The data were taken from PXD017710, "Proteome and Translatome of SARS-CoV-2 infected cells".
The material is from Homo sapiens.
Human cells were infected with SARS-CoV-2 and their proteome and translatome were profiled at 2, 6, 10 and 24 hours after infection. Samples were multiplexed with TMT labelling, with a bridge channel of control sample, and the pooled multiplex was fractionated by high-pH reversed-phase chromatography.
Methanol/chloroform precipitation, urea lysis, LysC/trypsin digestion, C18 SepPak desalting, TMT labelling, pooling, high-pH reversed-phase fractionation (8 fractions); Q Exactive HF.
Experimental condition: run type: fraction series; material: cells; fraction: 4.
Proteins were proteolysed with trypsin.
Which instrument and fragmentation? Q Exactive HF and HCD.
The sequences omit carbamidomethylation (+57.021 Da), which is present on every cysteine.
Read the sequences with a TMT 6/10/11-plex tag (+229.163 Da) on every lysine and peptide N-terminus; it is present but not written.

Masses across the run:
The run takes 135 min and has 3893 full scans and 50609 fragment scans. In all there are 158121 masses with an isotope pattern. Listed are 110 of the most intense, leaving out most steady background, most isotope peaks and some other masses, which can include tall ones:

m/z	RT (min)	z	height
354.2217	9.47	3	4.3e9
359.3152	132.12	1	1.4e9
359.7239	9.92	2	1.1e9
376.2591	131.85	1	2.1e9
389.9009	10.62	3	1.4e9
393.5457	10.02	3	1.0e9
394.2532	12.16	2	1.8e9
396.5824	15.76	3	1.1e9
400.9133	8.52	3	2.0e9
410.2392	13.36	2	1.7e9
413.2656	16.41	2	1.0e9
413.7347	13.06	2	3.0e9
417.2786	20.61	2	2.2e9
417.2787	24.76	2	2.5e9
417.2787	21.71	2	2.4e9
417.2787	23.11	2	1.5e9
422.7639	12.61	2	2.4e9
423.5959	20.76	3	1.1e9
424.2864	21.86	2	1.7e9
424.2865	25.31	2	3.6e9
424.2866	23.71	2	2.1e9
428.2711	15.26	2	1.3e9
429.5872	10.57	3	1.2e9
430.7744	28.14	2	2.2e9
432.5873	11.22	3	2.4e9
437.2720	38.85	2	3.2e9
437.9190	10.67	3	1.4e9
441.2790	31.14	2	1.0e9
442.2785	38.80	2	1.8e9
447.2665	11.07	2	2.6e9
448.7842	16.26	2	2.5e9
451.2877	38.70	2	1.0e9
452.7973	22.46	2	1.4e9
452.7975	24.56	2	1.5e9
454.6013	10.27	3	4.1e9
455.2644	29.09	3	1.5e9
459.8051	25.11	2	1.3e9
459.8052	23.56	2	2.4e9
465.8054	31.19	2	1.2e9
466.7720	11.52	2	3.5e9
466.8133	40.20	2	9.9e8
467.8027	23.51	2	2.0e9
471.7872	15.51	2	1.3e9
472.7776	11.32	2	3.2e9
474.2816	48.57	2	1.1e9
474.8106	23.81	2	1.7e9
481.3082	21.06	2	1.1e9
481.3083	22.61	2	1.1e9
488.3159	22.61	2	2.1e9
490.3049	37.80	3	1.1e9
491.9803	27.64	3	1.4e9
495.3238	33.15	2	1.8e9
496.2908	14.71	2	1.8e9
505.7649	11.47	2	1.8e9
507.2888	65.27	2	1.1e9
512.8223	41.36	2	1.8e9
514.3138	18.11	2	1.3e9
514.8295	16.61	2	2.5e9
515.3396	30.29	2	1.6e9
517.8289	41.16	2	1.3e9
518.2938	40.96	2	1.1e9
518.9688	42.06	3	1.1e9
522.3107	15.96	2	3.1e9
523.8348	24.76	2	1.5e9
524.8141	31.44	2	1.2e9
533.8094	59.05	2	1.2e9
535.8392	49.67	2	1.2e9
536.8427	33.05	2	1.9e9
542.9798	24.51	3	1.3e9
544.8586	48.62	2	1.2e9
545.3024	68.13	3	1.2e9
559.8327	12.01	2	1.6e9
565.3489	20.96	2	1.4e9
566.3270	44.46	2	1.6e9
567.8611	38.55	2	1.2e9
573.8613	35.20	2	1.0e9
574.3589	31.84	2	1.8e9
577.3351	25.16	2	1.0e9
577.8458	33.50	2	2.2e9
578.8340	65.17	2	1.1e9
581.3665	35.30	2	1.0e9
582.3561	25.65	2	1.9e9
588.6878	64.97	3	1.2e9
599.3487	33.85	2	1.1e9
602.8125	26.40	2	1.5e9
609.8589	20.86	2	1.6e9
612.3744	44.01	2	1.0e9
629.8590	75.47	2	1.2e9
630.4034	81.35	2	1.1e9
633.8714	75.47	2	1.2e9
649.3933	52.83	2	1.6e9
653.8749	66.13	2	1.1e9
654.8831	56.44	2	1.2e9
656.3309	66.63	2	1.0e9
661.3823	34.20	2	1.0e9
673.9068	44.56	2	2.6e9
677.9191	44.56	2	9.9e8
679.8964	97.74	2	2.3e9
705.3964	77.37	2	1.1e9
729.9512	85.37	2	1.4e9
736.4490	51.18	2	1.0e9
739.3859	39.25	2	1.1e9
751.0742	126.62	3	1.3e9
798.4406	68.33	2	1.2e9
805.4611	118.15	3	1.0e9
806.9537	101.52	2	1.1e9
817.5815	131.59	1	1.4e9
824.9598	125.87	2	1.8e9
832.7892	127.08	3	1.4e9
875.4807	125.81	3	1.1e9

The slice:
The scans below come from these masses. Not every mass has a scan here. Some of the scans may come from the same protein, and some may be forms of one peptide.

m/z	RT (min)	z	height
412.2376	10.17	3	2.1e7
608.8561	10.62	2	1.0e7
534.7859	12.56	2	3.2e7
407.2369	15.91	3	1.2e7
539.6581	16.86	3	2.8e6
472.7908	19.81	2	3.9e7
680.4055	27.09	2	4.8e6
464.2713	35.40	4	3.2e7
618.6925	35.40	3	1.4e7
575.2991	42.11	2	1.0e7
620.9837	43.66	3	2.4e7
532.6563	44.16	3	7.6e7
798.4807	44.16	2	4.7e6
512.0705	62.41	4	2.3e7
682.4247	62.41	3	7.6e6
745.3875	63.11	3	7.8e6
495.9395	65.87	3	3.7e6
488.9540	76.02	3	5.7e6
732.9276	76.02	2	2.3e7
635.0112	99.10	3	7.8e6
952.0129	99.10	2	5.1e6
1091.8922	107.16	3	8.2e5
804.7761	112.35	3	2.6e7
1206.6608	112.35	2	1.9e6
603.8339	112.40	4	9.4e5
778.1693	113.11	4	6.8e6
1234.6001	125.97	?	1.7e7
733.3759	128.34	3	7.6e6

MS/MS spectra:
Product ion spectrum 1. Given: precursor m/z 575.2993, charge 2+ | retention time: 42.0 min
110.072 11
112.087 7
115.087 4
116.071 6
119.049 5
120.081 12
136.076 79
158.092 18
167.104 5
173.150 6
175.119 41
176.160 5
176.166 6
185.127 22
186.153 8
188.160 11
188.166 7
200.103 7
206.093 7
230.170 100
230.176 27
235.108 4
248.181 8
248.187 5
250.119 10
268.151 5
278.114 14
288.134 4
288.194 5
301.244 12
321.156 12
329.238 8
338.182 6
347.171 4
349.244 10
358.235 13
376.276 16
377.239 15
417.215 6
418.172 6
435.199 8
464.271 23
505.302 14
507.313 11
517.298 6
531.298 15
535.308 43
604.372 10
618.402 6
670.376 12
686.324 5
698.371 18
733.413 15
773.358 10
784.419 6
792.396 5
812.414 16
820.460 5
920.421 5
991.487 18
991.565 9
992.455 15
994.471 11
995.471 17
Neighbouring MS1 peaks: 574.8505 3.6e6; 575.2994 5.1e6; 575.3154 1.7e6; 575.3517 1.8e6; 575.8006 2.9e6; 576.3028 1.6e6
Explained peaks: imm R-NH3 112.09, imm F 120.08, imm Y 136.08, y_1-NH3 158.09, y_1 175.12, whole tag 230.17, y_2-NH3 321.16, y_2 338.18, a_1 349.24, b_1 377.24, y_3-NH3 435.20, b_2 464.27, a_3 507.31, b_3-H2O 517.30, b_3 535.31, a_4 670.38, y_5 686.32, b_4 698.37, y_6 773.36, a_5 784.42, b_5 812.41
Leading candidate: FSAYNYR
ID confidence: confident

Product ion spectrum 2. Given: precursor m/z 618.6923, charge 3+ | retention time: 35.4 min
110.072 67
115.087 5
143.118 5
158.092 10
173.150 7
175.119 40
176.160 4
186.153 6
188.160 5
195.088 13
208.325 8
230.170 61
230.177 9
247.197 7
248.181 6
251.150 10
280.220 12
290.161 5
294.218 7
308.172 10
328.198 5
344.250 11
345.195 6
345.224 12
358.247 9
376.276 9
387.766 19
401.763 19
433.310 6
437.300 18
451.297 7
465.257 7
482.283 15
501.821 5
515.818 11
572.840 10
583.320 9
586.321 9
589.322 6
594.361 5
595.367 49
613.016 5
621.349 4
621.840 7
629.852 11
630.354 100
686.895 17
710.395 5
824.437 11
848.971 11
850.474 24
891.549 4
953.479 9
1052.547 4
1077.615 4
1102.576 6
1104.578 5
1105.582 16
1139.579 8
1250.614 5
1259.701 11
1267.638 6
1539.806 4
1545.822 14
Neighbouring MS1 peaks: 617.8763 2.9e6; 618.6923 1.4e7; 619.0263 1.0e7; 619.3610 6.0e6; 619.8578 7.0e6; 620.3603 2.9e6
Explained peaks: imm H 110.07, y_1-NH3 158.09, y_1 175.12, whole tag 230.17, b_1^2 294.22, b_2^2 358.25, b_3^2 401.76, p-NH3^3 613.02, y_9 1052.55, y_10 1139.58, y_11-NH3 1250.61, y_11 1267.64
Leading candidate: KQSPHENSSLIR
ID confidence: fairly confident

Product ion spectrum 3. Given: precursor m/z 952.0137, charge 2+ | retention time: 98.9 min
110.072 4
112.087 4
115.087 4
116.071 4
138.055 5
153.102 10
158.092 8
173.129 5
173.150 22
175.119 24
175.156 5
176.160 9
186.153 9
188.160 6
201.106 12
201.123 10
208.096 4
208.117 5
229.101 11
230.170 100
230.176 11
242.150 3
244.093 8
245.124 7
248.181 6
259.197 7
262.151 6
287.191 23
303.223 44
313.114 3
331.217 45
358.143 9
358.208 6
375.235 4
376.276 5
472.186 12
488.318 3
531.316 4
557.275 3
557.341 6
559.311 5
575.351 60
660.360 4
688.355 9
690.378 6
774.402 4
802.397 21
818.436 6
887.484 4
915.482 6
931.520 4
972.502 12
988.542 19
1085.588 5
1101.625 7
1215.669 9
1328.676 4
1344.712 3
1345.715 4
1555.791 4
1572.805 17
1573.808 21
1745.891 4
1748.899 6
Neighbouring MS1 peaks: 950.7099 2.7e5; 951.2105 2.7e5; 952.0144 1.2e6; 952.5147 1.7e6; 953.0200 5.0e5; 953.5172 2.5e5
Explained peaks: imm R-NH3 112.09, y_1-NH3 158.09, int(SL-CO) 173.13, y_1 175.12, int(PM-CO) 201.11, int(SL) 201.12, int(PM) 229.10, whole tag 230.17, int(LQ) 242.15, int(EN) 244.09, y_2-NH3 245.12, y_2 262.15, a_1 303.22, b_1 331.22, int(PME) 358.14, y_3-NH3 358.21, y_3 375.24, int(PMEN) 472.19, y_4 488.32, a_3 531.32, y_5-H2O 557.34, b_3 559.31, y_5 575.35, a_4 660.36, b_4 688.36, y_6 690.38, a_5 774.40, b_5 802.40, y_7 818.44, a_6 887.48, b_6 915.48, y_8 931.52, b_7 972.50, y_9 988.54, b_8 1085.59, y_10 1101.63, y_11 1215.67, b_10 1328.68, y_12 1344.71, y_12 M+1 1345.72, y_14-NH3 1555.79, y_14 1572.81, y_14 M+1 1573.81
Leading candidate: TPMENIGLQDSLLSR
ID confidence: confident

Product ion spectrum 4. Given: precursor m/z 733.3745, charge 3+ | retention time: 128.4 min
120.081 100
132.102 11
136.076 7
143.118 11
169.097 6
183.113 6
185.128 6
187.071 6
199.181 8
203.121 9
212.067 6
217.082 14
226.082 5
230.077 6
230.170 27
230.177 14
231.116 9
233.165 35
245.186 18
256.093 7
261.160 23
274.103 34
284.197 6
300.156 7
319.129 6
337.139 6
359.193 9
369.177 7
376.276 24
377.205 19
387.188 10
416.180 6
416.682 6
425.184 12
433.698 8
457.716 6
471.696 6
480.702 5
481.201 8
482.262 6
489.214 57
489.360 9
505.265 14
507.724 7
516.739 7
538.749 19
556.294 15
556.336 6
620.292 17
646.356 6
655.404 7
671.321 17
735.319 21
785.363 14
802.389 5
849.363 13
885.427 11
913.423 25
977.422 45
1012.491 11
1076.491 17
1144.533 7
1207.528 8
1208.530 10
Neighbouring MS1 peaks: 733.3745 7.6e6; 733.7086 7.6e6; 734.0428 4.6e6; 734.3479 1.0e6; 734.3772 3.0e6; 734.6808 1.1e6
Explained peaks: imm F 120.08, y_1 132.10, whole tag 230.17, y_2 245.19, int(SEG-H2O) 256.09, int(SEG) 274.10, int(GII) 284.20, int(EGI) 300.16, b_1 377.21, int(SEGI) 387.19, b_2 505.27, b_3-CH4SO 556.29, b_3 620.29, b_4-CH4SO 671.32, b_4 735.32, b_5-CH4SO 785.36, b_5 849.36, b_6-CH4SO 913.42, b_6 977.42, b_7-CH4SO 1012.49, b_7 1076.49, b_8 1207.53, b_8 M+1 1208.53
Leading candidate: M[Oxidation]QDDNQVMVSEGIIFLI via the M+1 peak
ID confidence: confident

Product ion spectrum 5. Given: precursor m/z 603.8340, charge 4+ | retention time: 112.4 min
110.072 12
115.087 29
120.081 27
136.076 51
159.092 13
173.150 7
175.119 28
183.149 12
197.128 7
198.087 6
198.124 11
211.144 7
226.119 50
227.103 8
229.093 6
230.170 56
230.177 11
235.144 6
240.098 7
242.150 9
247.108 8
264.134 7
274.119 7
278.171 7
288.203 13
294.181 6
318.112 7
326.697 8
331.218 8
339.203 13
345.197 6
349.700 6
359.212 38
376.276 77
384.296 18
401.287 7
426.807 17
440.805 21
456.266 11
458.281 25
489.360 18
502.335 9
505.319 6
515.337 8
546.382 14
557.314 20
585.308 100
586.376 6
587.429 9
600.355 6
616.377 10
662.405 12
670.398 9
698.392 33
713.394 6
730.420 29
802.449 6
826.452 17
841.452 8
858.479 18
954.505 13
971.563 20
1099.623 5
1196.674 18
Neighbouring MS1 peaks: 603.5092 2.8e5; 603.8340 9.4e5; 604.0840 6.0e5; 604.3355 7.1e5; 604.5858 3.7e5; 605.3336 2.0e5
Explained peaks: imm Y 136.08, y_1 175.12, int(VP) 197.13, int(PQ-CO) 198.12, int(PQ) 226.12, int(PE) 227.10, int(NN) 229.09, whole tag 230.17, int(LQ) 242.15, y_2 288.20, a_1 331.22, int(PQL) 339.20, b_1 359.21, y_3 401.29, b_2 456.27, y_4 502.34, a_3 557.31, b_3 585.31, y_5 616.38, a_4 670.40, b_4 698.39, y_6-NH3 713.39, y_6 730.42, b_5 826.45, y_7-NH3 841.45, y_7 858.48, b_6 954.51, y_8 971.56, y_9 1099.62, y_10 1196.67
Leading candidate: EPELQQYVPQLQNNTILR
ID confidence: confident

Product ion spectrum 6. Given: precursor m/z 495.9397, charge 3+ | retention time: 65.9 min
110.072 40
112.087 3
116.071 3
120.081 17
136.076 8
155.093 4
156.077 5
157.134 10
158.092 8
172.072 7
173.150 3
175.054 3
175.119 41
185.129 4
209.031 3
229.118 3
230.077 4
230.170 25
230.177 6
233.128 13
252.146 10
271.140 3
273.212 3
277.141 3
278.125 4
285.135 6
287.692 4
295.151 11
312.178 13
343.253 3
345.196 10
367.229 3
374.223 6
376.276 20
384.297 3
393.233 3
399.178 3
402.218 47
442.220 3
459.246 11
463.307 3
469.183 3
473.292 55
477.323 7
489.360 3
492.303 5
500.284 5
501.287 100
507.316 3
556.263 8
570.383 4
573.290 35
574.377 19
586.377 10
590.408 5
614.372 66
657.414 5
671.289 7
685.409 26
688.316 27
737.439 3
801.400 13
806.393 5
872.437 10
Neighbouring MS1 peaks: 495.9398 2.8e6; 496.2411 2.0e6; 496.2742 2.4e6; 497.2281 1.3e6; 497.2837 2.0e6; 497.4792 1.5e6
Explained peaks: imm H 110.07, imm R-NH3 112.09, imm F 120.08, int(LA-CO) 157.13, y_1-NH3 158.09, y_1 175.12, int(LA) 185.13, int(LD) 229.12, int(DN) 230.08, whole tag 230.17, int(FH) 285.14, y_2-NH3 295.15, y_2 312.18, b_1 345.20, a_2 374.22, int(NFH) 399.18, b_2 402.22, y_3-NH3 442.22, y_3 459.25, a_3 473.29, b_3 501.29, y_4-NH3 556.26, y_4 573.29, a_4 586.38, b_4 614.37, a_5 657.41, y_5-NH3 671.29, b_5 685.41, y_5 688.32, y_6 801.40, y_7 872.44
Leading candidate: DGVLALDNFHR
ID confidence: confident

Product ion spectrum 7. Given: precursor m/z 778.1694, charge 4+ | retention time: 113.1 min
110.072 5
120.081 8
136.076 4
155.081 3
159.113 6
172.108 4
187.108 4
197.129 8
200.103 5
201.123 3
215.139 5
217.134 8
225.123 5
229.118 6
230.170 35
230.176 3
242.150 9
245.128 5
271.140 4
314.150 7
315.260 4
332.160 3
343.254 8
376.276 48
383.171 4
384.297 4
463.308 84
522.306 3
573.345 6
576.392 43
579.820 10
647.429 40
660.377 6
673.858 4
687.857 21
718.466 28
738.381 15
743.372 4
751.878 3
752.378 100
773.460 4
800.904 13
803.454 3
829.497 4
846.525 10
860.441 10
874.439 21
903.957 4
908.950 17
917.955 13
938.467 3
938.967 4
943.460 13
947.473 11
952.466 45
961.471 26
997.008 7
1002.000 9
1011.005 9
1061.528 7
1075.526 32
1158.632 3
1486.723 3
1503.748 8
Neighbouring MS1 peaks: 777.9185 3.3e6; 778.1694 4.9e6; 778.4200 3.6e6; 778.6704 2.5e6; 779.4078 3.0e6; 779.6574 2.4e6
Explained peaks: imm F 120.08, int(SV-CO) 159.11, int(QA-CO) 172.11, int(SV) 187.11, int(QA) 200.10, int(SI) 201.12, int(PF-CO) 217.13, int(VE) 229.12, whole tag 230.17, int(IQ) 242.15, int(PF) 245.13, int(QAA) 271.14, int(PFS-H2O) 314.15, a_1 315.26, int(PFS) 332.16, b_1 343.25, y_1 376.28, y_2 463.31, b_7^2 522.31, b_3 573.35, y_3 576.39, b_8^2 579.82, y_4 647.43, b_4 660.38, b_10^2 687.86, y_5 718.47, b_11-H2O^2 743.37, b_11^2 752.38, b_5 773.46, b_12^2 800.90, y_13^2 803.45, y_6-NH3 829.50, y_6 846.53, b_13^2 874.44, b_14-H2O^2 908.95, b_14^2 917.96, b_15-H2O^2 952.47, b_15^2 961.47, b_16-H2O^2 1002.00, b_16^2 1011.01, b_17^2 1075.53, b_8 1158.63, b_11-NH3 1486.72, b_11 1503.75
Leading candidate: LTESINRDSEEPFSSVEIQAALSK via the M+1 peak
ID confidence: confident

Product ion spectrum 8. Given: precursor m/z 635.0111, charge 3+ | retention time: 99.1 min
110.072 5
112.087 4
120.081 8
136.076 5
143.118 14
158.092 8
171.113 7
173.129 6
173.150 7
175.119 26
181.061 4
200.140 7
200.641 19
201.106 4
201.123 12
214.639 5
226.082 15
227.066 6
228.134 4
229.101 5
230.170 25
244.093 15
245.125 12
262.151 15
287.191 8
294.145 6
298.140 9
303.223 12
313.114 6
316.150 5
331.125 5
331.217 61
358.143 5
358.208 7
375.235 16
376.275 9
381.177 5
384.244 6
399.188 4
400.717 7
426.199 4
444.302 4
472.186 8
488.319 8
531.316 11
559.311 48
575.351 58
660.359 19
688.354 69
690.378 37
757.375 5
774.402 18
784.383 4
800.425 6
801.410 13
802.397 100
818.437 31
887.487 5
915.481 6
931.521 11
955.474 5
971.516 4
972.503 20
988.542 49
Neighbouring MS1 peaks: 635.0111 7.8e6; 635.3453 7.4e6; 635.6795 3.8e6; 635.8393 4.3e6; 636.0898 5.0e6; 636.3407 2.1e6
Same neutral mass as scan 3, at another charge and at about the same time. The peaks in common include scan 3's y_2, y_3, y_4, y_5, y_6, y_7, y_8 and y_9.
Explained peaks: imm R-NH3 112.09, int(IG-CO) 143.12, y_1-NH3 158.09, int(IG) 171.11, int(SL-CO) 173.13, y_1 175.12, int(NI-CO) 200.14, int(PM-CO) 201.11, int(SL) 201.12, int(EN-H2O) 226.08, int(NI) 228.13, int(PM) 229.10, whole tag 230.17, int(EN) 244.09, y_2-NH3 245.13, y_2 262.15, int(DSL-H2O) 298.14, a_1 303.22, int(QDS-H2O) 313.11, int(DSL) 316.15, int(QDS) 331.13, b_1 331.22, int(PME) 358.14, y_3-NH3 358.21, y_3 375.24, y_7-H2O^2 400.72, int(PMEN) 472.19, y_4 488.32, a_3 531.32, b_3 559.31, y_5 575.35, a_4 660.36, b_4 688.35, y_6 690.38, a_5 774.40, b_5-H2O 784.38, y_7-H2O 800.43, y_7-NH3 801.41, b_5 802.40, y_7 818.44, a_6 887.49, b_6 915.48, y_8 931.52, b_7-NH3 955.47, y_9-NH3 971.52, b_7 972.50, y_9 988.54
Leading candidate: TPMENIGLQDSLLSR
ID confidence: confident

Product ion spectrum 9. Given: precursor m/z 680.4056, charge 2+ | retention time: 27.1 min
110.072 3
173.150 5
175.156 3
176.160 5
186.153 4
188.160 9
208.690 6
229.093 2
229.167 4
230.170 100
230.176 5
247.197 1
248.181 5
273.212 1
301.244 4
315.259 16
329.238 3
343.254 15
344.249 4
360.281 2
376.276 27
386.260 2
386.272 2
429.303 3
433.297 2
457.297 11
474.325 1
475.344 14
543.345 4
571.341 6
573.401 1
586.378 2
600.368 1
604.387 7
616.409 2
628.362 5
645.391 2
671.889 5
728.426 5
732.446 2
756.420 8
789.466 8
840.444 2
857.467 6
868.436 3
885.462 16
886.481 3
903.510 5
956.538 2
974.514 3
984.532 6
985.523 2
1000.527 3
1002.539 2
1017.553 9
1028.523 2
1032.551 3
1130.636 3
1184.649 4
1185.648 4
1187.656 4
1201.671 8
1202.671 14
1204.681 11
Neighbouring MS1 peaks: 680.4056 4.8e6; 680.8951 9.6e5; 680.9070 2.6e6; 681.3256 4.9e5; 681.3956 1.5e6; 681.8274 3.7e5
Explained peaks: int(NN) 229.09, whole tag 230.17, a_1 315.26, b_1 343.25, y_1 376.28, a_2 429.30, b_2 457.30, y_2 475.34, a_3 543.35, b_3 571.34, y_3-H2O 586.38, a_4 600.37, y_3 604.39, b_4 628.36, p-NH3^2 671.89, a_5 728.43, y_4 732.45, b_5 756.42, y_5 789.47, a_6 857.47, b_6-NH3 868.44, b_6 885.46, y_6-NH3 886.48, y_6 903.51, a_7 956.54, b_7 984.53, y_7-NH3 1000.53, y_7 1017.55
Leading candidate: INNGQEVK
ID confidence: confident

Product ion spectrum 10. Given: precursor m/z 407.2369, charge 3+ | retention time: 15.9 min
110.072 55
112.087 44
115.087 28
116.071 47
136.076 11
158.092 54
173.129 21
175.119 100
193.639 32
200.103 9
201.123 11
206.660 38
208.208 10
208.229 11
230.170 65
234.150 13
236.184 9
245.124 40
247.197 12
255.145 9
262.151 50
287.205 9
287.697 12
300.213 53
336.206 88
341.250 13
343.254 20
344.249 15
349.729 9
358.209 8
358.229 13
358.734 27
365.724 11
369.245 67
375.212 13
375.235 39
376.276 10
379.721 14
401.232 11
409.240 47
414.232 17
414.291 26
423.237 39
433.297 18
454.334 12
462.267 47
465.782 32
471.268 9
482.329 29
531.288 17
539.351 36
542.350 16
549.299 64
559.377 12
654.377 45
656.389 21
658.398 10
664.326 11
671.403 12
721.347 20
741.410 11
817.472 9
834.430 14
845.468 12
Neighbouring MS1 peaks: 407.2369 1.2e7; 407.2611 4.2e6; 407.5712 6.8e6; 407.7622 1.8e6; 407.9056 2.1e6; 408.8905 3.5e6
Explained peaks: imm R-NH3 112.09, y_1-NH3 158.09, int(SL-CO) 173.13, y_1 175.12, b_1^2 193.64, int(SL) 201.12, whole tag 230.17, y_2-NH3 245.12, y_2 262.15, b_4^2 336.21, y_3-NH3 358.21, y_3 375.24, b_5^2 379.72, p-H2O^3 401.23, b_6-H2O^2 414.23, b_6^2 423.24, y_4 462.27, b_7-NH3^2 471.27, b_2-NH3 482.33, y_5-H2O 531.29, b_3-NH3 539.35, y_5 549.30, b_4-NH3 654.38, y_6 664.33, b_4 671.40, y_7 721.35, b_5-NH3 741.41, a_6 817.47, y_8 834.43, b_6 845.47
Leading candidate: RLGDSSLSR
ID confidence: confident

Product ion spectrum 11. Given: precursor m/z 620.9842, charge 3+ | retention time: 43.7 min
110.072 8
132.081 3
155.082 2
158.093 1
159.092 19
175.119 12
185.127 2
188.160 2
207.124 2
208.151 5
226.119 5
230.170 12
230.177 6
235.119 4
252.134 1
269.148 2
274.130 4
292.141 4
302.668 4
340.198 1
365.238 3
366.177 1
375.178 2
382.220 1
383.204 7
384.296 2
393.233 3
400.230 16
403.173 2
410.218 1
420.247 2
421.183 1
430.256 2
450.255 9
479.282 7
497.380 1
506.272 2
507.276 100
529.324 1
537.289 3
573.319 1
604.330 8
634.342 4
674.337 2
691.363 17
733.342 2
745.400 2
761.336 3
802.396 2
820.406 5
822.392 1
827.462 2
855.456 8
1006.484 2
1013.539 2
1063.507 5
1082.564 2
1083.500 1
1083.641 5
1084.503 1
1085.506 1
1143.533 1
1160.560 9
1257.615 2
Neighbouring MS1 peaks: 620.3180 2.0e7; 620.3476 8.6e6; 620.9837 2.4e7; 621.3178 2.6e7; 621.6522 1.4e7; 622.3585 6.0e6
Explained peaks: imm H 110.07, int(GP) 155.08, y_1-NH3 158.09, imm W 159.09, y_1 175.12, int(PH-CO) 207.12, int(PQ) 226.12, whole tag 230.17, int(PH) 235.12, int(GPP) 252.13, y_4^2 269.15, int(GPH) 292.14, a_1 365.24, y_3-H2O 382.22, y_3-NH3 383.20, b_1 393.23, y_3 400.23, int(EGPH) 421.18, b_2 450.26, a_3 479.28, b_3 507.28, y_4 537.29, b_4 604.33, y_5 634.34, y_6-NH3 674.34, y_6 691.36, y_7-H2O 802.40, y_7 820.41, a_7 827.46, b_7 855.46, y_8 1006.48, y_9 1063.51, y_10-NH3 1143.53, y_10 1160.56, y_11 1257.62
Leading candidate: YGGPPPGWEGPHPQR
ID confidence: confident

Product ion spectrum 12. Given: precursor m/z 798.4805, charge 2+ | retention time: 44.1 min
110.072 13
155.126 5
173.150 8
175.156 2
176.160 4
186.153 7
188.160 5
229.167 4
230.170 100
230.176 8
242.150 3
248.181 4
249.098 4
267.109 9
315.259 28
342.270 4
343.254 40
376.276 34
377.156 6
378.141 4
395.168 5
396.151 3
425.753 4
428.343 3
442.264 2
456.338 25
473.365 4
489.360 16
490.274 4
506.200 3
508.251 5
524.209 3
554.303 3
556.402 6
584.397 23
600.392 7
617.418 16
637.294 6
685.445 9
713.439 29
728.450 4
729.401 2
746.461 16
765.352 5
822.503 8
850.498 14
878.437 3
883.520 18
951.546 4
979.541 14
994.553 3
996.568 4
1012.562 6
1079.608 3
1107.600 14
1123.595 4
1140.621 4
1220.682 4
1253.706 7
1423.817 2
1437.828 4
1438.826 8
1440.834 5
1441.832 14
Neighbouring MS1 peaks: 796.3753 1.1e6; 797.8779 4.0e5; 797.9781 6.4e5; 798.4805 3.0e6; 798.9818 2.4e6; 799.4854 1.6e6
Explained peaks: imm H 110.07, whole tag 230.17, int(LQ) 242.15, int(EH-H2O) 249.10, int(EH) 267.11, a_1 315.26, b_1 343.25, y_1 376.28, int(QEH-H2O) 377.16, int(EHE-H2O) 378.14, int(QEH) 395.17, int(EHE) 396.15, b_5^2 425.75, a_2 428.34, y_5^2 442.26, b_2 456.34, y_2 489.36, b_6^2 490.27, int(LQEH) 508.25, int(QEHE) 524.21, b_7^2 554.30, a_3 556.40, b_3 584.40, y_3-NH3 600.39, y_3 617.42, a_4 685.45, b_4 713.44, y_4-H2O 728.45, y_4 746.46, a_5 822.50, b_5 850.50, y_5 883.52, a_6 951.55, b_6 979.54, y_6-H2O 994.55, y_6 1012.56, a_7 1079.61, b_7 1107.60, y_7-NH3 1123.60, y_7 1140.62, b_8 1220.68, y_8 1253.71
Leading candidate: ILQEHEQIK
ID confidence: confident

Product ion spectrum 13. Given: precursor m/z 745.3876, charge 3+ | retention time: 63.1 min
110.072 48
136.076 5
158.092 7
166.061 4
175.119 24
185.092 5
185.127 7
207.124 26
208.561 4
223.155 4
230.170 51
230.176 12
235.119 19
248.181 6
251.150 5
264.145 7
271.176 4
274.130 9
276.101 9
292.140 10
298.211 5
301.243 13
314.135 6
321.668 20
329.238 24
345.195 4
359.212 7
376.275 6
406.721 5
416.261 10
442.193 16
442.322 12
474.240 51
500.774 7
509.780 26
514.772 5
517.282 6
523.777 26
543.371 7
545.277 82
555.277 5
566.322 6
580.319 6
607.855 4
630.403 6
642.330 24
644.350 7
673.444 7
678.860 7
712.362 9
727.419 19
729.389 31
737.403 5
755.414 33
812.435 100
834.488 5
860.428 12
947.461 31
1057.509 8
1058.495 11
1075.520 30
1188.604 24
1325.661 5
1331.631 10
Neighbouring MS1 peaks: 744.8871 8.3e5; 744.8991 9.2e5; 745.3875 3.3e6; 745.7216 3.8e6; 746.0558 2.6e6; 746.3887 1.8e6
Explained peaks: imm H 110.07, y_1-NH3 158.09, y_1 175.12, int(PS) 185.09, int(PH-CO) 207.12, int(HL-CO) 223.16, whole tag 230.17, int(PH) 235.12, int(HL) 251.15, y_2-NH3 271.18, int(GPH) 292.14, int(PSE) 314.14, b_1 359.21, y_3 416.26, int(PSEQ) 442.19, b_2 474.24, b_8-H2O^2 514.77, a_3 517.28, b_8^2 523.78, b_3 545.28, int(PSEQI) 555.28, b_9^2 580.32, b_4 642.33, b_10^2 644.35, b_11-H2O^2 678.86, y_6-NH3 712.36, a_5 727.42, y_6 729.39, b_5-H2O 737.40, b_5 755.41, b_6 812.44, y_7 860.43, y_8 947.46, y_9-H2O 1057.51, y_9-NH3 1058.50, y_9 1075.52, y_10 1188.60, y_11 1325.66
Leading candidate: EDAPIGPHLQSMPSEQIR
ID confidence: confident

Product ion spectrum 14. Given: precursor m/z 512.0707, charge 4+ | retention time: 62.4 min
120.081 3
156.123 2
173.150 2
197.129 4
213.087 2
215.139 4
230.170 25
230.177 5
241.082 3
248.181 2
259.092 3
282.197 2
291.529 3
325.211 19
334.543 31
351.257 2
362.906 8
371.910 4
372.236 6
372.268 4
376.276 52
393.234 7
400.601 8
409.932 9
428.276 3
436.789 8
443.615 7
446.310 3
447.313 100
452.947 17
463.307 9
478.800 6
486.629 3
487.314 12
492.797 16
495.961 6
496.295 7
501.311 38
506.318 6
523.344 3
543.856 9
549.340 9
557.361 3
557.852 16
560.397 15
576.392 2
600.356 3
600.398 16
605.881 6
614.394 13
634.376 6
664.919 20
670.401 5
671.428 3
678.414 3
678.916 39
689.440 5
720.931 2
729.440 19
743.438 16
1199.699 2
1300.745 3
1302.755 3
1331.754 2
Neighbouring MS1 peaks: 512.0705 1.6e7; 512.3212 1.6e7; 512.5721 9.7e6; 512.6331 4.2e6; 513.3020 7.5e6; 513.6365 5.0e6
Explained peaks: whole tag 230.17, int(EE-H2O) 241.08, int(EE) 259.09, b_3^3 291.53, b_4^3 334.54, b_5^3 372.24, b_2^2 372.27, y_1 376.28, b_6^3 409.93, b_3-NH3^2 428.28, b_3^2 436.79, y_2 447.31, b_7^3 452.95, b_4-NH3^2 492.80, b_8^3 495.96, b_8^3 M+1 496.30, b_4^2 501.31, b_5-NH3^2 549.34, b_5^2 557.85, y_3 560.40, b_6-NH3^2 605.88, b_6^2 614.39, b_7-NH3^2 670.40, y_4-H2O 671.43, b_7^2 678.92, y_4 689.44, b_8^2 743.44
Leading candidate: KREEILEEIAK
ID confidence: confident

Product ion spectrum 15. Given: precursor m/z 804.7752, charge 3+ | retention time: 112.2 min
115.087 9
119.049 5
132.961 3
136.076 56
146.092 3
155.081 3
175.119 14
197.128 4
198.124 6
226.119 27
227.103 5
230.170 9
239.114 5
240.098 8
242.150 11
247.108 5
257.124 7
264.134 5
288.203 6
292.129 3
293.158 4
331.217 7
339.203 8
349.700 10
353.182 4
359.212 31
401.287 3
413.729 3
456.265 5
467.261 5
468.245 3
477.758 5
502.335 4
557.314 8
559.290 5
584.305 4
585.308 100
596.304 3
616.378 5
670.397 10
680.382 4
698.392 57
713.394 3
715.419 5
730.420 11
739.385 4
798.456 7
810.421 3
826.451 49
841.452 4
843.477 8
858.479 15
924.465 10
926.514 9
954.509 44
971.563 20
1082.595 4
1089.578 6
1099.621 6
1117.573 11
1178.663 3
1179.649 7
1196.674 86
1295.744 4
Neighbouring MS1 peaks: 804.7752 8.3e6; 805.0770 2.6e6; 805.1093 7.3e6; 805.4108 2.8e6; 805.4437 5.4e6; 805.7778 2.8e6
The same neutral mass as scan 5, in a different charge state and at about the same time. Shared peaks include scan 5's y_3, y_4, y_5, y_6, y_7, y_8, y_9 and y_10.
Explained peaks: imm Y 136.08, y_1 175.12, int(VP) 197.13, int(PQ-CO) 198.12, int(PQ) 226.12, int(PE) 227.10, whole tag 230.17, int(LQ) 242.15, int(QQ) 257.12, int(QY-CO) 264.13, y_2 288.20, int(QY) 292.13, a_1 331.22, int(PQL) 339.20, b_1 359.21, y_3 401.29, b_2 456.27, int(PQLQ) 467.26, int(PELQ) 468.25, y_4 502.34, a_3 557.31, b_3 585.31, int(PELQQ) 596.30, y_5 616.38, a_4 670.40, b_4-H2O 680.38, b_4 698.39, y_6-NH3 713.39, y_6 730.42, a_5 798.46, b_5 826.45, y_7-NH3 841.45, y_7 858.48, a_6 926.51, b_6 954.51, y_8 971.56, y_9-NH3 1082.60, a_7 1089.58, y_9 1099.62, b_7 1117.57, y_10-H2O 1178.66, y_10-NH3 1179.65, y_10 1196.67, y_11 1295.74
Leading candidate: EPELQQYVPQLQNNTILR
ID confidence: confident

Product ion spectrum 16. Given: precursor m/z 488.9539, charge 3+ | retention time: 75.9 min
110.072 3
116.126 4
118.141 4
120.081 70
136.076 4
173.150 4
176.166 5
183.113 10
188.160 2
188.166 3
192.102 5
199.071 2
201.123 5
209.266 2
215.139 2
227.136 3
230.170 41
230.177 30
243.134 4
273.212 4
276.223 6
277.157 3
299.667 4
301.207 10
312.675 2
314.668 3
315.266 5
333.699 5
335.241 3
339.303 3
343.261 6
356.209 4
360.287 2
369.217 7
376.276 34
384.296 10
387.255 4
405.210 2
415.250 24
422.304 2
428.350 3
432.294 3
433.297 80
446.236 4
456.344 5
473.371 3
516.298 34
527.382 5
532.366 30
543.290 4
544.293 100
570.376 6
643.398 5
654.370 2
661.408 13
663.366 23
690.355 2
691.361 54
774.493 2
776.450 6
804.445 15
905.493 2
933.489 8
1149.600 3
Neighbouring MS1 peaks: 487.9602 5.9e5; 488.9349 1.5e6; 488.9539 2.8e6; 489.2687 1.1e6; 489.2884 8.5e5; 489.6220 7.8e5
Explained peaks: imm F 120.08, int(LE-CO) 215.14, whole tag 230.17, int(LE) 243.13, a_1 273.21, b_1 301.21, y_1 376.28, a_2 387.26, b_2 415.25, y_2 433.30, a_3 516.30, y_3 532.37, b_3 544.29, y_4-H2O 643.40, y_4 661.41, a_4 663.37, b_4 691.36, y_5 774.49, a_5 776.45, b_5 804.45, a_6 905.49, b_6 933.49
Leading candidate: ANEFLEVGK
ID confidence: confident

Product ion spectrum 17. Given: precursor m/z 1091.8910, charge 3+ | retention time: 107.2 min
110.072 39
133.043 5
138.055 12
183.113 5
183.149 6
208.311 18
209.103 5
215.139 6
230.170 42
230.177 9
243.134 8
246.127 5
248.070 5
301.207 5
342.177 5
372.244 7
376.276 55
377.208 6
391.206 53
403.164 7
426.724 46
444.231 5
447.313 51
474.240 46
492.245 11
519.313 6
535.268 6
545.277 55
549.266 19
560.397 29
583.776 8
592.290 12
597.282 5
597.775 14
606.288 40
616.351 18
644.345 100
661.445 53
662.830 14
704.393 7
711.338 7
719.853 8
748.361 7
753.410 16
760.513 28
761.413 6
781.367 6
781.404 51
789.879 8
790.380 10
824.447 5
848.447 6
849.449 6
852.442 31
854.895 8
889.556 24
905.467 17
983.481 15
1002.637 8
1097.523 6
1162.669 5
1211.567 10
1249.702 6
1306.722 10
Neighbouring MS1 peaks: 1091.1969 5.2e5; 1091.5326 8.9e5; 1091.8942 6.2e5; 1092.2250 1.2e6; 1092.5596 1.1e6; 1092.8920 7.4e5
Explained peaks: imm H 110.07, imm C(cam) 133.04, int(HA) 209.10, int(TL) 215.14, whole tag 230.17, int(EL) 243.13, int(SC) 248.07, int(NNL) 342.18, y_5-NH3^2 372.24, y_1 376.28, b_5^2 391.21, int(CLE) 403.16, b_6^2 426.72, y_2 447.31, b_2 474.24, b_7^2 492.25, b_3 545.28, b_8^2 549.27, y_3 560.40, b_9-H2O^2 597.28, b_9-NH3^2 597.78, b_9^2 606.29, y_9-H2O^2 616.35, b_4 644.35, y_4 661.45, b_10^2 662.83, b_11-NH3^2 711.34, b_11^2 719.85, b_12^2 748.36, a_5 753.41, y_5 760.51, b_5 781.40, b_13-H2O^2 789.88, b_13-NH3^2 790.38, a_6 824.45, b_6 852.44, b_14-NH3^2 854.90, y_6 889.56, b_7 983.48, y_7 1002.64, b_8 1097.52, y_8 1162.67, b_9 1211.57, y_9 1249.70, y_10 1306.72
Leading candidate: EDAVHAMNNLNGTELEGSCLEVTLAK
ID confidence: confident

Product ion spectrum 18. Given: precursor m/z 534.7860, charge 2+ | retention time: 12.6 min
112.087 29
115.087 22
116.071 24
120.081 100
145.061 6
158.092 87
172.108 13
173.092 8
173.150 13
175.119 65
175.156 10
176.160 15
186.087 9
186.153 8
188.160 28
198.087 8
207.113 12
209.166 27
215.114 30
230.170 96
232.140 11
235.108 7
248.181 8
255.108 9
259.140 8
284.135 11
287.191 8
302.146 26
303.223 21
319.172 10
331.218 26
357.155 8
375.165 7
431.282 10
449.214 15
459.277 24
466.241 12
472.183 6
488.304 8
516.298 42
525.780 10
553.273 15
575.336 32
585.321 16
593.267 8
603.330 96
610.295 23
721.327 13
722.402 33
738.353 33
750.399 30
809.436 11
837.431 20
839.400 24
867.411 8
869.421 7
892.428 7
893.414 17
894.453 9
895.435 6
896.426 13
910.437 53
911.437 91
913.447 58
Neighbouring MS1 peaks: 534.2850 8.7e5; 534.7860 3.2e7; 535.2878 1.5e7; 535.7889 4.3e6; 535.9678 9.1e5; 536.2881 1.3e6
Explained peaks: imm R-NH3 112.09, imm F 120.08, int(GS) 145.06, y_1-NH3 158.09, y_1 175.12, int(QG) 186.09, int(SF-CO) 207.11, y_2-NH3 215.11, whole tag 230.17, y_2 232.14, int(SF) 235.11, y_3-NH3 302.15, a_1 303.22, y_3 319.17, b_1 331.22, a_2 431.28, y_4-NH3 449.21, b_2 459.28, y_4 466.24, a_3 488.30, b_3 516.30, p-H2O^2 525.78, y_5 553.27, a_4 575.34, b_4-H2O 585.32, y_6-NH3 593.27, b_4 603.33, y_6 610.30, y_7-NH3 721.33, a_5 722.40, y_7 738.35, b_5 750.40, a_6 809.44, b_6 837.43, b_7 894.45
Leading candidate: TQGSFSGR
ID confidence: confident

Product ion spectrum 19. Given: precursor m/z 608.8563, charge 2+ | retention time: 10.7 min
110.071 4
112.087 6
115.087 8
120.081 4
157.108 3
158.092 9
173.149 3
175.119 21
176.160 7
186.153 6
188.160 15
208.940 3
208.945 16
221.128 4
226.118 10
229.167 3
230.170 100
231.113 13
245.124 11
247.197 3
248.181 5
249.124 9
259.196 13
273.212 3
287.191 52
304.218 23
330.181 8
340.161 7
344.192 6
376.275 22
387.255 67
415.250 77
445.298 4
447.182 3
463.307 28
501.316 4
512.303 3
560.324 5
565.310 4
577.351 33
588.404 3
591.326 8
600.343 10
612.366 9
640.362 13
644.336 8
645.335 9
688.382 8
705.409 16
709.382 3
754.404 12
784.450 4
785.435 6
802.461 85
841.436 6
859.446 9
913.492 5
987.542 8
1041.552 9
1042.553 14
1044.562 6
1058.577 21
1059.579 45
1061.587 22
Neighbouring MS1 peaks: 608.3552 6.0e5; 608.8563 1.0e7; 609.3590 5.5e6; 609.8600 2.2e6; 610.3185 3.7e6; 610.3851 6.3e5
Explained peaks: int(QP) 226.12, whole tag 230.17, a_1 259.20, b_1 287.19, int(PQN) 340.16, y_1 376.28, a_2 387.26, b_2 415.25, y_2-H2O 445.30, y_2 463.31, b_3 512.30, y_3-NH3 560.32, y_3 577.35, p-NH3^2 600.34, a_4 612.37, b_4 640.36, y_4-NH3 688.38, y_4 705.41, b_5 754.40, y_5-H2O 784.45, y_5-NH3 785.44, y_5 802.46, b_6 841.44, y_6-NH3 913.49
Leading candidate: GQPQNSK
ID confidence: confident

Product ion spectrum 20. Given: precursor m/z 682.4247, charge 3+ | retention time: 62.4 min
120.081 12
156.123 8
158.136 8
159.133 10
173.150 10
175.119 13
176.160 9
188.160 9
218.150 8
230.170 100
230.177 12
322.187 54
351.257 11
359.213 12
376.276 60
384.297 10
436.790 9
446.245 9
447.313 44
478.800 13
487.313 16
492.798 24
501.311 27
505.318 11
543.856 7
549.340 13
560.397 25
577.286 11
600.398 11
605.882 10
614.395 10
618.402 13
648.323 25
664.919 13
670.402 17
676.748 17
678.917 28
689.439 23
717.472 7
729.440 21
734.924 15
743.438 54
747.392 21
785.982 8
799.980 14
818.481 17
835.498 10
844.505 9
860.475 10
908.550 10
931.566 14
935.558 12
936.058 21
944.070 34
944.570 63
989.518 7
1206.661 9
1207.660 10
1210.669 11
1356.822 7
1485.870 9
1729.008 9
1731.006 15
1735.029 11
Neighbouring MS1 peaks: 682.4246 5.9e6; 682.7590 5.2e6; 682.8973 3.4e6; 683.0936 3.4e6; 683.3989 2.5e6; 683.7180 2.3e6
Same neutral mass as scan 14, in a different charge state and at about the same time. Recurring here: scan 14's b_4^2, b_6^2, b_7^2, b_8^2, y_1, y_2, y_3 and y_4.
Explained peaks: whole tag 230.17, y_1 376.28, b_3^2 436.79, y_2 447.31, b_4-NH3^2 492.80, b_4^2 501.31, b_5-NH3^2 549.34, y_3 560.40, b_6-NH3^2 605.88, b_6^2 614.40, b_7-NH3^2 670.40, p-NH3^3 676.75, b_7^2 678.92, y_4 689.44, b_8-NH3^2 734.92, b_8^2 743.44, b_9^2 799.98, y_5 818.48, b_10^2 835.50, y_6 931.57, b_7 1356.82, b_8 1485.87
Leading candidate: KREEILEEIAK
ID confidence: confident
Likely also present: ESMAVLEK [z=2] - b_2 446.25, y_2 505.32, b_3 577.29, y_3 618.40, b_4 648.32, y_4 717.47, b_5 747.39, b_6 860.48, b_7 989.52

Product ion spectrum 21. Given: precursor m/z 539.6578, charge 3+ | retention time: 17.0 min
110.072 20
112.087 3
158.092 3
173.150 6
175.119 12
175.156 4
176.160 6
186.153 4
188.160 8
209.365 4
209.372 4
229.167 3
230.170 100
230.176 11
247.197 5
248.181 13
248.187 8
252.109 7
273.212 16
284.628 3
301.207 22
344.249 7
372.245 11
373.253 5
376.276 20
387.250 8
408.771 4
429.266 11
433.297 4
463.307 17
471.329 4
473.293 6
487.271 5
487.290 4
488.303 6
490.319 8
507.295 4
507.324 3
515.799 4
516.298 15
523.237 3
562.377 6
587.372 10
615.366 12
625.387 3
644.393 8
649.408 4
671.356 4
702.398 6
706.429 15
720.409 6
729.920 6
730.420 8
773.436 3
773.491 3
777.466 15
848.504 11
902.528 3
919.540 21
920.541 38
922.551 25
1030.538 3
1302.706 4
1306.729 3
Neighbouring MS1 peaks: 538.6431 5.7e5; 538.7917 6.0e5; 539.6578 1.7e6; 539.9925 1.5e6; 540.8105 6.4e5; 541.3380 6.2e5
Explained peaks: whole tag 230.17, y_1 376.28, b_3^2 387.25, y_2 433.30, y_3-NH3 473.29, b_5^2 487.29, y_3 490.32, b_6^2 515.80, y_4 587.37, y_5 644.39, y_6 773.44, b_3 773.49, y_9 1030.54
Leading candidate: KGEAEGPGGK
ID confidence: fairly confident
Likely also present: AAGSVSK [z=2] - b_2 372.25, b_3 429.27, y_2 463.31, b_4 516.30, y_3 562.38, b_5 615.37, y_4 649.41, b_6 702.40, y_5 706.43, y_6 777.47

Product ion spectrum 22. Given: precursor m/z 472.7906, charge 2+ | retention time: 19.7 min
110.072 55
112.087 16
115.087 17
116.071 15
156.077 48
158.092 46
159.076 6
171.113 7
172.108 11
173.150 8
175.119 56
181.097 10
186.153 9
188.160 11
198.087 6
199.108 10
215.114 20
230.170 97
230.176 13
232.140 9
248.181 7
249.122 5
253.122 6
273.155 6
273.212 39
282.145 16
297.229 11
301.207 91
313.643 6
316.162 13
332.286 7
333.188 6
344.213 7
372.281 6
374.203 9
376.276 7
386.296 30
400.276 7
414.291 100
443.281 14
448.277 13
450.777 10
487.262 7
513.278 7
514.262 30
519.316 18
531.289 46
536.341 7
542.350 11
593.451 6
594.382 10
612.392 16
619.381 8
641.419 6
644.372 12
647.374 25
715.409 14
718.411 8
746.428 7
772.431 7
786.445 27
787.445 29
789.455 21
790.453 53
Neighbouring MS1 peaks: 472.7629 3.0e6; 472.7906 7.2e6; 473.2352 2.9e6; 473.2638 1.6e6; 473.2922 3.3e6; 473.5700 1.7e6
Explained peaks: imm R-NH3 112.09, y_1-NH3 158.09, int(TG) 159.08, int(PT-CO) 171.11, y_1 175.12, int(PT-H2O) 181.10, int(PT) 199.11, y_2-NH3 215.11, whole tag 230.17, y_2 232.14, a_1 273.21, b_1 301.21, y_3-NH3 316.16, y_3 333.19, a_2 386.30, b_2 414.29, y_5-H2O 513.28, y_5-NH3 514.26, y_5 531.29, b_4-H2O 594.38, b_4 612.39, y_6 644.37
Leading candidate: AIPTTGR
ID confidence: fairly confident

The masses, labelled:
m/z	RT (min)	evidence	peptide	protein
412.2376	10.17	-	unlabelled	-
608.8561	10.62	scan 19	GQPQNSK	NDUFV3 (or a close relative)
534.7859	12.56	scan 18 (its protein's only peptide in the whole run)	TQGSFSGR	TMEM179B (rests on one peptide)
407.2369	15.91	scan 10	RLGDSSLSR	EIF3A
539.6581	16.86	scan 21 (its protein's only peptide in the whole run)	KGEAEGPGGK	KMT2D (rests on one peptide)
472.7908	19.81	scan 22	AIPTTGR	MCM3 (or a close relative)
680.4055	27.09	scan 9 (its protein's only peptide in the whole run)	INNGQEVK	THUMPD3 (rests on one peptide)
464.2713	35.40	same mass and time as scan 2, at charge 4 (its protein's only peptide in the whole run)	KQSPHENSSLIR	CCDC168 (rests on one peptide)
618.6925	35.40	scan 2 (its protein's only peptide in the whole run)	KQSPHENSSLIR	CCDC168 (rests on one peptide)
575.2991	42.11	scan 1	FSAYNYR	LYRM4
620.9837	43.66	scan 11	YGGPPPGWEGPHPQR	RBM47
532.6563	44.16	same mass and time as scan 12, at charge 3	ILQEHEQIK	EIF3A
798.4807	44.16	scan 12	ILQEHEQIK	EIF3A
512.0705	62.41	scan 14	KREEILEEIAK	RBM47
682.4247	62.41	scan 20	KREEILEEIAK	RBM47
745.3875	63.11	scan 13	EDAPIGPHLQSMPSEQIR	EIF3A
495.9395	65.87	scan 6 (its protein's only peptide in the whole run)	DGVLALDNFHR	UNC13D (or a close relative) (rests on one peptide)
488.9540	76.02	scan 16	ANEFLEVGK	EIF3A
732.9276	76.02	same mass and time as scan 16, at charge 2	ANEFLEVGK	EIF3A
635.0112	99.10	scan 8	TPMENIGLQDSLLSR	MCM3
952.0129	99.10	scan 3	TPMENIGLQDSLLSR	MCM3
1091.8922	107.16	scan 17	EDAVHAMNNLNGTELEGSCLEVTLAK	RBM47
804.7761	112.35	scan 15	EPELQQYVPQLQNNTILR	EIF3A
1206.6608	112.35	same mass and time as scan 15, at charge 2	EPELQQYVPQLQNNTILR	EIF3A
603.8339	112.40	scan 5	EPELQQYVPQLQNNTILR	EIF3A
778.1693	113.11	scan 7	LTESINRDSEEPFSSVEIQAALSK via the M+1 peak	MCM3
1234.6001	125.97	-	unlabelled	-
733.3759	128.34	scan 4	M[Oxidation]QDDNQVMVSEGIIFLI via the M+1 peak	MCM3

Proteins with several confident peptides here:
- Scans 3, 4, 7, 8 and 22: 4 peptides of DNA replication licensing factor MCM3 (MCM3, P25205). These scans cover residues 365-371, 464-478 and 768-808 of its 808 residues. 1 of the peptides could also come from a close relative.
- Scans 5, 10, 12, 13, 15 and 16: 5 peptides of Eukaryotic translation initiation factor 3 subunit A (EIF3A, Q14152). These scans cover residues 15-23, 421-438, 503-520, 624-632 and 877-885 of its 1382 residues.
- Scans 11, 14, 17 and 20: 3 peptides of RNA-binding protein 47 (RBM47, A0AV96). These scans cover residues 55-69, 163-173 and 292-317 of its 593 residues.